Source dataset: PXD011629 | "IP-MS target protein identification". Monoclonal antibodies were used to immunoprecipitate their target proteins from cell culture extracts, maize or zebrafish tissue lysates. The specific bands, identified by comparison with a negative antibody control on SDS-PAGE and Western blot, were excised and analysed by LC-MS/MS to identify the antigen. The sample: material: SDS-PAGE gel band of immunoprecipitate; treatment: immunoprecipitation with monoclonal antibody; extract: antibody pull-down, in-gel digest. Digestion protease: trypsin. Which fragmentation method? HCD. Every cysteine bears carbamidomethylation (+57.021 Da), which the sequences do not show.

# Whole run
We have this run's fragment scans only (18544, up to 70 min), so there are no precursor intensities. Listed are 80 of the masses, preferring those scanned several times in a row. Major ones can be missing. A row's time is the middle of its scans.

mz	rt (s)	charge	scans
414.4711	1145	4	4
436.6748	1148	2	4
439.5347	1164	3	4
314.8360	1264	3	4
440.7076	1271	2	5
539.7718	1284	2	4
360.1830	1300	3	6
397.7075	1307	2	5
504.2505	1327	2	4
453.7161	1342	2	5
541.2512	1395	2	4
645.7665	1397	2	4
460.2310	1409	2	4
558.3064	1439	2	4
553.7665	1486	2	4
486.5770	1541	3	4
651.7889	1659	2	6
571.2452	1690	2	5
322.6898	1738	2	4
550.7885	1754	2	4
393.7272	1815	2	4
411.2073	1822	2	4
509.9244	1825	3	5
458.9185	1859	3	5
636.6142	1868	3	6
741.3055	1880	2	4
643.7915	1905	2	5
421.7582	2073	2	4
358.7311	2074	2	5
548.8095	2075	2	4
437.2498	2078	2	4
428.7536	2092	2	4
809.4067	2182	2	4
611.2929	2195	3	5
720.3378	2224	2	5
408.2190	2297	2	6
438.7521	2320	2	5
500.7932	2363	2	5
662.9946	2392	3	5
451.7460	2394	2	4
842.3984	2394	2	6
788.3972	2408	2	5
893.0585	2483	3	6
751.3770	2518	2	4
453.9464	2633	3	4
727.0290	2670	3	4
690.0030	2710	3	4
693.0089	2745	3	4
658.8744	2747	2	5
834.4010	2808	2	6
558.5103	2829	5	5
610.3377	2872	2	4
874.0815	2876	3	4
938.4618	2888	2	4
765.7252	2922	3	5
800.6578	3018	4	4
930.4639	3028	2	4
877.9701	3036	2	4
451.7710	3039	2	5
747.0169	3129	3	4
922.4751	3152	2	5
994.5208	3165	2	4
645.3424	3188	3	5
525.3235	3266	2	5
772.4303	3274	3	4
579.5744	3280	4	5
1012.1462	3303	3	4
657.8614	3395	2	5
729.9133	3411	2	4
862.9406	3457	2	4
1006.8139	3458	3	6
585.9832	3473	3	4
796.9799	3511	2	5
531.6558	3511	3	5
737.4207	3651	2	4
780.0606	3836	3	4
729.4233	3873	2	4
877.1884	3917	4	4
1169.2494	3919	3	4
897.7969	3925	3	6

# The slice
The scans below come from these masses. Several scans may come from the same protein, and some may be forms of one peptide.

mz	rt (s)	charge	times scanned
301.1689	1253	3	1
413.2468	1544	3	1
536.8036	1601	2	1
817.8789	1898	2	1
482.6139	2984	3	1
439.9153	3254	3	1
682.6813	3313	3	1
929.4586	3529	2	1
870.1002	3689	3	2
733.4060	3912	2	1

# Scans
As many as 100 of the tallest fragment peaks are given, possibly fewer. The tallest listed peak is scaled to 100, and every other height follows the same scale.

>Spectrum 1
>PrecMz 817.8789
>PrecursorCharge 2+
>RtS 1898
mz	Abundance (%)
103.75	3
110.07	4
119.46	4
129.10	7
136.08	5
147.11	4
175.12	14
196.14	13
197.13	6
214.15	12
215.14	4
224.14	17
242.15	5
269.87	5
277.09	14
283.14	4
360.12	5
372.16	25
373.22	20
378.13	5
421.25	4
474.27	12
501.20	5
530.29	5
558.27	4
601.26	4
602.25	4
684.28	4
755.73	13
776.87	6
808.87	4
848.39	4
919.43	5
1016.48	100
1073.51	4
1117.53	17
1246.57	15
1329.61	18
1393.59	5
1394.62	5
Ion assignments: 175.12 (y1+ +R) | 373.22 (y3+ +PT) | 474.27 (y4+ +T) | 848.39 (y7+ +NEM) | 919.43 (y8+ +A) | 1016.48 (y9+ +P) | 1117.53 (y10+ +T) | 1246.57 (y11+ +E) | 242.15 (b2+ +QL) | 1329.61 (y12-CH4SO+) | 224.14 (b2-H2O+) | 372.16 (b3-NH3+) | 501.20 (b4-NH3+) | 601.26 (b5-H2O+) | 602.25 (b5-NH3+) | 214.15 (a2+) | 808.87 (parent-H2O++) | 277.09 (int M[+15.9949]E) | 283.14 (int PAN) | 360.12 (int M[+15.9949]ET-H2O) | 378.13 (int M[+15.9949]ET)
Best hit: QLM[+15.9949]ETPANEMTPTR
Assignment confidence: 99%
From: Cytosol aminopeptidase (LAP3, P28838, Homo sapiens)

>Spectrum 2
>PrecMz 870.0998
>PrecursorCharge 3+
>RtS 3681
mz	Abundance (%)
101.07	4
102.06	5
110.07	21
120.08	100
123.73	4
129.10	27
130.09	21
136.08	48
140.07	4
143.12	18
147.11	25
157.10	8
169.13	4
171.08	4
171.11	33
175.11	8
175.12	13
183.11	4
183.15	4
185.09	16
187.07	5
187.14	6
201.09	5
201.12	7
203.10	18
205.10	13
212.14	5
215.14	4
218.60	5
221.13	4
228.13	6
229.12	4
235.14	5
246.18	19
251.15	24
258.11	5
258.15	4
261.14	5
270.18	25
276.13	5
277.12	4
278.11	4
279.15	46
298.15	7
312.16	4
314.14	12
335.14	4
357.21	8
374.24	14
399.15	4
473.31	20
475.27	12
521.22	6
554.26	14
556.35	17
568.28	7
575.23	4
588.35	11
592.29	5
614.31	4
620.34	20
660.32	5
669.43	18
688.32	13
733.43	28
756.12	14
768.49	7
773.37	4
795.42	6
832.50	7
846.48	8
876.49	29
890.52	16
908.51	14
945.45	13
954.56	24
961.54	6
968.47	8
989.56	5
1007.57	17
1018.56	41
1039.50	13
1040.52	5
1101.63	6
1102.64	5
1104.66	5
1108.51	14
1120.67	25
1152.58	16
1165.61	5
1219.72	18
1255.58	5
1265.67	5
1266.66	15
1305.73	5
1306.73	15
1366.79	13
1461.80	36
Ion assignments: 147.11 (y1+ +K) | 246.18 (y2+ +V) | 374.24 (y3+ +Q) | 473.31 (y4+ +V) | 620.34 (y5+ +M[+15.9949]) | 733.43 (y6+ +L) | 832.50 (y7+ +V) | 961.54 (y8+ +E) | 1018.56 (y9+ +G) | 1165.61 (y10+ +F) | 1266.66 (y11+ +T) | 203.10 (b2+ +TT) | 575.23 (b5+ +EQD) | 688.32 (b6+ +L) | 945.45 (b8+ +KE) | 1108.51 (b9+ +Y) | 1255.58 (b10+ +F) | 129.10 (y1-H2O+) | 130.09 (y1-NH3+) | 357.21 (y3-NH3+) | 556.35 (y5-CH4SO+) | 669.43 (y6-CH4SO+) | 768.49 (y7-CH4SO+) | 954.56 (y9-CH4SO+) | 1101.63 (y10-CH4SO+) | 185.09 (b2-H2O+) | 314.14 (b3-H2O+) | 175.11 (a2+) | 660.32 (a6+) | 568.28 (int KEYF) | 101.07 (immonium Q) | 102.06 (immonium E) | 120.08 (immonium F) | 136.08 (immonium Y)
Best hit: TTEQDLKEYFSTFGEVLM[+15.9949]VQVK
Assignment confidence: 99%
From: TAR DNA-binding protein 43 (TARDBP, Q13148, Homo sapiens)
Apparently also in the isolation window: GMGGAFVLVLYDEIKK, 2+, precursor 870.47. Ions: 521.22 (b6+) | 795.42 (y6+) | 908.51 (y7+) | 1007.57 (y8+) | 1120.67 (y9+) | 1219.72 (y10+) | 1366.79 (y11+)

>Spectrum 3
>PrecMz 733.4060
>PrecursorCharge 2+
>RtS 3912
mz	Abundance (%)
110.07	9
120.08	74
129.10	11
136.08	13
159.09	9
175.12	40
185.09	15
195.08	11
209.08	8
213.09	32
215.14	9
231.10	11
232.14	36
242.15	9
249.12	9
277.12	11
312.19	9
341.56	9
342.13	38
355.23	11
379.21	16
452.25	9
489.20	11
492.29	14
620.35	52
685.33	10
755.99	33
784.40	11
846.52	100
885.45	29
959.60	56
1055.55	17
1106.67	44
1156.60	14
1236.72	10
Ion assignments: 175.12 (y1+ +R) | 232.14 (y2+ +G) | 379.21 (y3+ +F) | 492.29 (y4+ +I) | 620.35 (y5+ +Q) | 846.52 (y7+ +LI) | 959.60 (y8+ +L) | 1106.67 (y9+ +F) | 231.10 (b2+ +ET) | 213.09 (b2-H2O+) | 342.13 (b3-H2O+) | 489.20 (b4-H2O+) | 242.15 (int IQ) | 249.12 (int EF-CO) | 277.12 (int EF) | 355.23 (int LIQ) | 120.08 (immonium F)
Best hit: ETEFLLIQIFGR
Assignment confidence: 99%
From: Evolutionarily conserved signaling intermediate in Toll pathway, mitochondrial (ECSIT, Q9BQ95, Homo sapiens)

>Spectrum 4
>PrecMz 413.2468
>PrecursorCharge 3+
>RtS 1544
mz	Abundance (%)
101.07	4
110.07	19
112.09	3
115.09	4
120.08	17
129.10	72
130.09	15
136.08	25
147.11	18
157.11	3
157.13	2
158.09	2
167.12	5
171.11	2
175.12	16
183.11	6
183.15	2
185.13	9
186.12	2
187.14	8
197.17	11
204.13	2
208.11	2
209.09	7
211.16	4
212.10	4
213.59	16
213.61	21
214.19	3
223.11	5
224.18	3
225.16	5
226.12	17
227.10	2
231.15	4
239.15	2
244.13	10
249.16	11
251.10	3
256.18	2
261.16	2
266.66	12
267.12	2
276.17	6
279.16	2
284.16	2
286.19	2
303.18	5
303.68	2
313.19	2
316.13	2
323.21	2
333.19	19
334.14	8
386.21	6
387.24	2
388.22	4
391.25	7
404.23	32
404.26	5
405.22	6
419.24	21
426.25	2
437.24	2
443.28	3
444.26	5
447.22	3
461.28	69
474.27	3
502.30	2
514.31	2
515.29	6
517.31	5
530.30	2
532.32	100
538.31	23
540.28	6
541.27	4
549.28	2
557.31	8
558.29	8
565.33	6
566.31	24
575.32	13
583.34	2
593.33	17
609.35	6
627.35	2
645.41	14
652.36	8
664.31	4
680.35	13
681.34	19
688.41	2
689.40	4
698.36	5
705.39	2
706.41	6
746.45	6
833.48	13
Ion assignments: 147.11 (y1+ +K) | 404.26 (y3+ +TR) | 461.28 (y4+ +G) | 231.15 (y4++) | 532.32 (y5+ +A) | 266.66 (y5++) | 645.41 (y6+ +L) | 323.21 (y6++) | 746.45 (y7+ +T) | 833.48 (y8+ +S) | 593.33 (b5+) | 706.41 (b6+ +L) | 129.10 (y1-H2O+) | 130.09 (y1-NH3+) | 286.19 (y2-NH3+) | 443.28 (y4-H2O+) | 444.26 (y4-NH3+) | 514.31 (y5-H2O+) | 515.29 (y5-NH3+) | 224.18 (b2-H2O+) | 225.16 (b2-NH3+) | 387.24 (b3-H2O+) | 388.22 (b3-NH3+) | 474.27 (b4-H2O+) | 575.32 (b5-H2O+) | 688.41 (b6-H2O+) | 214.19 (a2+) | 565.33 (a5+) | 386.21 (int AGTR) | 112.09 (immonium R-NH3) | 136.08 (immonium Y)
Best hit: KIYSTLAGTRK
Assignment confidence: 99%
From: Electrogenic aspartate/glutamate antiporter SLC25A12, mitochondrial (SLC25A12, O75746, Homo sapiens) (or a close relative)

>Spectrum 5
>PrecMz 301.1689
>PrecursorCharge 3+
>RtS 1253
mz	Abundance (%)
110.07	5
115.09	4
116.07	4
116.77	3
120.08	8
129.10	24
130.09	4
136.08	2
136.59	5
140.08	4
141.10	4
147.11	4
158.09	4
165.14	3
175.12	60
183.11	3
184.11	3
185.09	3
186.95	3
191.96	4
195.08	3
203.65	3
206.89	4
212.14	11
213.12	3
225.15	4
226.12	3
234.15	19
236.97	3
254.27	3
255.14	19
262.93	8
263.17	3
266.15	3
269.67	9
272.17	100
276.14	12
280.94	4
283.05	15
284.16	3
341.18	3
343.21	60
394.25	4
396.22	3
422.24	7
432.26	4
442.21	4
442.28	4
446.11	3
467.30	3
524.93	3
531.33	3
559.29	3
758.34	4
Ion assignments: 175.12 (y1+ +R) | 272.17 (y2+ +P) | 136.59 (y2++) | 343.21 (y3+ +A) | 442.28 (y4+ +V) | 276.14 (b2+ +M[+15.9949]K) | 559.29 (b5+ +PSV) | 158.09 (y1-NH3+) | 255.14 (y2-NH3+) | 212.14 (b2-CH4SO+) | 396.22 (b4-CH4SO+) | 442.21 (b4-H2O+) | 185.09 (int PS) | 266.15 (int PSV-H2O) | 284.16 (int PSV)
Best hit: M[+15.9949]KPSVAPR
Assignment confidence: 98%
From: NADH dehydrogenase [ubiquinone] 1 alpha subcomplex assembly factor 4 (NDUFAF4, Q9P032, Homo sapiens)

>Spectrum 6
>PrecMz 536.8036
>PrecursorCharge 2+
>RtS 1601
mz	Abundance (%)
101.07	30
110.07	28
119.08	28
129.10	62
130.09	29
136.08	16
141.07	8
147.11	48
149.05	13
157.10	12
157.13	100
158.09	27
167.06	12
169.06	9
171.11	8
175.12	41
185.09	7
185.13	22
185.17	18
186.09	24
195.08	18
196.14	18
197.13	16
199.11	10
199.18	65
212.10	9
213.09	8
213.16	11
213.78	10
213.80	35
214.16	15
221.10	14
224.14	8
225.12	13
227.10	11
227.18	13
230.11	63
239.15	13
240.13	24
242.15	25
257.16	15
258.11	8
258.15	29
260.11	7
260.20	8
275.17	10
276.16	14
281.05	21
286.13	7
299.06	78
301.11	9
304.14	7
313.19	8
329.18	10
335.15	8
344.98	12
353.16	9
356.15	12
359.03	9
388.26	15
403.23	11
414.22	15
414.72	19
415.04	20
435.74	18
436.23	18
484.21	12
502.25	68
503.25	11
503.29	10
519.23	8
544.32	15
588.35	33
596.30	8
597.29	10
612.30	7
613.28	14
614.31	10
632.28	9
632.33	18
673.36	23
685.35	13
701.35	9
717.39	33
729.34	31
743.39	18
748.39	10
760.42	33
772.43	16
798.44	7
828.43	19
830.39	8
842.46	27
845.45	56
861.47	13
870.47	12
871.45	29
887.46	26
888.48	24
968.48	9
Ion assignments: 147.11 (y1+ +K) | 275.17 (y2+ +Q) | 388.26 (y3+ +L) | 258.15 (b2+ +KE) | 329.18 (b3+ +A) | 685.35 (b6+ +EQV) | 798.44 (b7+ +L) | 129.10 (y1-H2O+) | 130.09 (y1-NH3+) | 257.16 (y2-H2O+) | 240.13 (b2-H2O+) | 221.10 (b4-NH3++) | 101.07 (immonium Q)
Best hit: KEAEQVLQK
Assignment confidence: 90%
From: Non-structural maintenance of chromosomes element 1 homolog (NSMCE1, Q8WV22, Homo sapiens)

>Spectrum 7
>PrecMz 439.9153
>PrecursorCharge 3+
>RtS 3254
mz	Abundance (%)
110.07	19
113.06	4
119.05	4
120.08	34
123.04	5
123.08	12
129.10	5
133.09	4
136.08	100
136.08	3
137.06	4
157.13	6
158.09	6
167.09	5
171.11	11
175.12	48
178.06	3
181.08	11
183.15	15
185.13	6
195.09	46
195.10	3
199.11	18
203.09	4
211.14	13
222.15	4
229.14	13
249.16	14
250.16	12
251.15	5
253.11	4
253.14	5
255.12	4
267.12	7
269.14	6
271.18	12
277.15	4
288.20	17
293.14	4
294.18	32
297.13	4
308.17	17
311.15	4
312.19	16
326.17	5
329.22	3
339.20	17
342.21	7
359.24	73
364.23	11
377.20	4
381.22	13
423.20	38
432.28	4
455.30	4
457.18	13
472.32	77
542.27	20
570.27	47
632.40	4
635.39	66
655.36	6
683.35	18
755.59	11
Ion assignments: 175.12 (y1+ +R) | 288.20 (y2+ +L) | 359.24 (y3+ +A) | 472.32 (y4+ +L) | 635.39 (y5+ +Y) | 195.09 (b2+ +GH) | 308.17 (b3+ +I) | 423.20 (b4+ +D) | 570.27 (b5+ +F) | 683.35 (b6+ +I) | 158.09 (y1-NH3+) | 271.18 (y2-NH3+) | 342.21 (y3-NH3+) | 455.30 (y4-NH3+) | 167.09 (a2+) | 542.27 (a5+) | 655.36 (a6+) | 157.13 (int LA-CO) | 185.13 (int LA) | 249.16 (int IY-CO) | 251.15 (int HI) | 277.15 (int IY) | 110.07 (immonium H) | 120.08 (immonium F) | 136.08 (immonium Y)
Best hit: GHIDFIYLALR
Assignment confidence: 99%
From: Evolutionarily conserved signaling intermediate in Toll pathway, mitochondrial (ECSIT, Q9BQ95, Homo sapiens)

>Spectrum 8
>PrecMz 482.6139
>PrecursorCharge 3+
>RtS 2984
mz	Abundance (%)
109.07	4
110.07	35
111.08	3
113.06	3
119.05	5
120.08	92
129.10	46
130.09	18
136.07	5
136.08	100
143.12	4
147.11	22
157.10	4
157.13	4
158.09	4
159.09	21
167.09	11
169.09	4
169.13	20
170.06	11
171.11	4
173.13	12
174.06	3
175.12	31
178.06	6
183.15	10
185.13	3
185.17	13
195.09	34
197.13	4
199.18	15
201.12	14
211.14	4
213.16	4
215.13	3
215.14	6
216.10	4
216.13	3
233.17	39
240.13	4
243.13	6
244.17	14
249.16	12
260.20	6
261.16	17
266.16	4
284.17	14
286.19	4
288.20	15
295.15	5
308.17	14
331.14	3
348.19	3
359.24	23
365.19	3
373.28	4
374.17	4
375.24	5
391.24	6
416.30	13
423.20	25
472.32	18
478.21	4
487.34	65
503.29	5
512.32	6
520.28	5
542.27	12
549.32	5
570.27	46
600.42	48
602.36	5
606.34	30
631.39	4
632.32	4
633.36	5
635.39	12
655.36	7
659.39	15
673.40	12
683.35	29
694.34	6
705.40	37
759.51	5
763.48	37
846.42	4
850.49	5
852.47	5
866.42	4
Against scan 7, the neutral mass is about 128.10 Da heavier. Recurring here: that scan's b2+, b3+, b4+, b5+ and b6+. Shifted by that mass: scan 7's y2+ to 416.30 (y3+ here), y3+ to 487.34 (y4+ here), y4+ to 600.42 (y5+ here), y5+ to 763.48 (y6+ here).
Ion assignments: 147.11 (y1+ +K) | 416.30 (y3+ +LR) | 487.34 (y4+ +A) | 600.42 (y5+ +L) | 763.48 (y6+ +Y) | 512.32 (y8++ +FI) | 195.09 (b2+ +GH) | 308.17 (b3+ +I) | 423.20 (b4+ +D) | 570.27 (b5+ +F) | 683.35 (b6+ +I) | 846.42 (b7+ +Y) | 129.10 (y1-H2O+) | 130.09 (y1-NH3+) | 286.19 (y2-NH3+) | 167.09 (a2+) | 542.27 (a5+) | 655.36 (a6+) | 157.13 (int LA-CO) | 185.13 (int LA) | 233.17 (int FI-CO) | 261.16 (int FI) | 348.19 (int YLA) | 110.07 (immonium H) | 120.08 (immonium F) | 136.08 (immonium Y)
Best hit: GHIDFIYLALRK
Assignment confidence: 99%
From: Evolutionarily conserved signaling intermediate in Toll pathway, mitochondrial (ECSIT, Q9BQ95, Homo sapiens)

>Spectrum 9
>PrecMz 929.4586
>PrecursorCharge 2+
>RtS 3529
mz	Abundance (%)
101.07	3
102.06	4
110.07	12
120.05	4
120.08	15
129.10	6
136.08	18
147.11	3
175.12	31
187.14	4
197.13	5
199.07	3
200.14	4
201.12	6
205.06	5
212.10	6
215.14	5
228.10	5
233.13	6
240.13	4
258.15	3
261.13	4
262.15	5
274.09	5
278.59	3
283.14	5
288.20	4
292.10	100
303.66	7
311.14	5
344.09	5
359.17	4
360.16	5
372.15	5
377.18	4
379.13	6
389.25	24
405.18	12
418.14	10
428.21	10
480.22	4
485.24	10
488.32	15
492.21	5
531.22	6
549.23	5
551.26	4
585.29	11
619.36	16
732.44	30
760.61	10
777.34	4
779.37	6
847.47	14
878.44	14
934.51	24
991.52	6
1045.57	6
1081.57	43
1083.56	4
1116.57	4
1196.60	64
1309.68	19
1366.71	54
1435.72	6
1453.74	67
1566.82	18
Ion assignments: 175.12 (y1+ +R) | 288.20 (y2+ +I) | 389.25 (y3+ +T) | 488.32 (y4+ +V) | 619.36 (y5+ +M) | 732.44 (y6+ +I) | 847.47 (y7+ +D) | 934.51 (y8+ +S) | 1081.57 (y9+ +F) | 1196.60 (y10+ +D) | 1309.68 (y11+ +L) | 1366.71 (y12+ +G) | 1453.74 (y13+ +S) | 1566.82 (y14+ +I) | 292.10 (b3+ +SGM[+15.9949]) | 405.18 (b4+ +I) | 492.21 (b5+ +S) | 549.23 (b6+ +G) | 777.34 (b8+ +LD) | 1435.72 (y13-H2O+) | 228.10 (b3-CH4SO+) | 274.09 (b3-H2O+) | 428.21 (b5-CH4SO+) | 485.24 (b6-CH4SO+) | 531.22 (b6-H2O+) | 377.18 (a4+) | 187.14 (int TI-CO) | 197.13 (int TI-H2O) | 201.12 (int IS) | 205.06 (int GM[+15.9949]) | 215.14 (int TI) | 233.13 (int M[+15.9949]I-CO) | 240.13 (int ISG-H2O) | 258.15 (int ISG) | 261.13 (int M[+15.9949]I) | 360.16 (int DIM) | 120.08 (immonium F)
Best hit: SGM[+15.9949]ISGLDFSDIMVTIR
Assignment confidence: 99%
From: Electrogenic aspartate/glutamate antiporter SLC25A12, mitochondrial (SLC25A12, O75746, Homo sapiens)

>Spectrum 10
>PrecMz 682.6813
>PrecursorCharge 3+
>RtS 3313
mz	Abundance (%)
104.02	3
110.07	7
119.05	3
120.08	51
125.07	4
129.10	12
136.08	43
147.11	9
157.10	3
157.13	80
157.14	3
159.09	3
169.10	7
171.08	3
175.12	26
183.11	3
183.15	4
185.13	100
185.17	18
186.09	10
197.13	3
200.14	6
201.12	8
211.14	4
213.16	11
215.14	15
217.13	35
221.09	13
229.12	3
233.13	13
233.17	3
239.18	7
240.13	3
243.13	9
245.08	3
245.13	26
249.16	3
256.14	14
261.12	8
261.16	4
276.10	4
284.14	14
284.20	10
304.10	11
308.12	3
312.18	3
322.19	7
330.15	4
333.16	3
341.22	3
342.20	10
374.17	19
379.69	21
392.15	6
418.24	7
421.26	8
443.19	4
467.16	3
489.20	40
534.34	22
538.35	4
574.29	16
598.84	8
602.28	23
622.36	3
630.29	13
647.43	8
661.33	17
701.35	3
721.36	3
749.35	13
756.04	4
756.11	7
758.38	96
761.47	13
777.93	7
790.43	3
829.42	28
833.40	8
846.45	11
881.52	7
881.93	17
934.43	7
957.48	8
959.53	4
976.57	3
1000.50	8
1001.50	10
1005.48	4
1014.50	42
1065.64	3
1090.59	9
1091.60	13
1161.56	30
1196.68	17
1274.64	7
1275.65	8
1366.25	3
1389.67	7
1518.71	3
Ion assignments: 147.11 (y1+ +K) | 418.24 (y3+ +RD) | 661.33 (y6+ +GGE) | 758.38 (y7+ +P) | 379.69 (y7++) | 829.42 (y8+ +A) | 957.48 (y9+ +Q) | 1014.50 (y10+ +G) | 1161.56 (y11+ +F) | 1274.64 (y12+ +L) | 1389.67 (y13+ +D) | 833.40 (y15++ +FE) | 881.93 (y16++ +P) | 185.13 (b2+ +AL) | 284.20 (b3+ +V) | 129.10 (y1-H2O+) | 157.13 (a2+) | 169.10 (int AP) | 185.17 (int LV-CO) | 186.09 (int GQ) | 197.13 (int VP) | 201.12 (int DL-CO) | 213.16 (int LV) | 217.13 (int PF-CO) | 229.12 (int DL) | 233.17 (int LF-CO) | 245.08 (int ED) | 245.13 (int PF) | 261.16 (int LF) | 333.16 (int FGQ) | 374.17 (int PFE) | 392.15 (int FED) | 489.20 (int PFED) | 602.28 (int PFEDL) | 749.35 (int PFEDLF) | 120.08 (immonium F) | 1275.65 (y12+ isotope)
Best hit: ALVPFEDLFGQAPGGERDK
Assignment confidence: 99%
From: Evolutionarily conserved signaling intermediate in Toll pathway, mitochondrial (ECSIT, Q9BQ95, Homo sapiens)

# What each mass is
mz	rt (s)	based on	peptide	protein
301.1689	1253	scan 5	M[+15.9949]KPSVAPR	NDUFAF4
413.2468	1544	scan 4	KIYSTLAGTRK	SLC25A12 (or a close relative)
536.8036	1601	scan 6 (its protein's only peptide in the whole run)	KEAEQVLQK	NSMCE1 (rests on one peptide)
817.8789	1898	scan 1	QLM[+15.9949]ETPANEMTPTR	LAP3
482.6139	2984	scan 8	GHIDFIYLALRK	ECSIT
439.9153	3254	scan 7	GHIDFIYLALR	ECSIT
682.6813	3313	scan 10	ALVPFEDLFGQAPGGERDK	ECSIT
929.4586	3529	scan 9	SGM[+15.9949]ISGLDFSDIMVTIR	SLC25A12
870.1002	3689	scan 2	TTEQDLKEYFSTFGEVLM[+15.9949]VQVK	TARDBP
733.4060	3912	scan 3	ETEFLLIQIFGR	ECSIT

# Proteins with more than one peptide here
- Scans 3, 7, 8 and 10: 4 peptides of Evolutionarily conserved signaling intermediate in Toll pathway, mitochondrial (ECSIT, Q9BQ95, Homo sapiens). These scans cover residues 68-86, 105-116 and 178-189 of its 431 residues.
- Scans 4 and 9: 2 peptides of Electrogenic aspartate/glutamate antiporter SLC25A12, mitochondrial (SLC25A12, O75746, Homo sapiens). These scans cover residues 174-190 and 234-244 of its 678 residues. 1 of the peptides could also come from a close relative.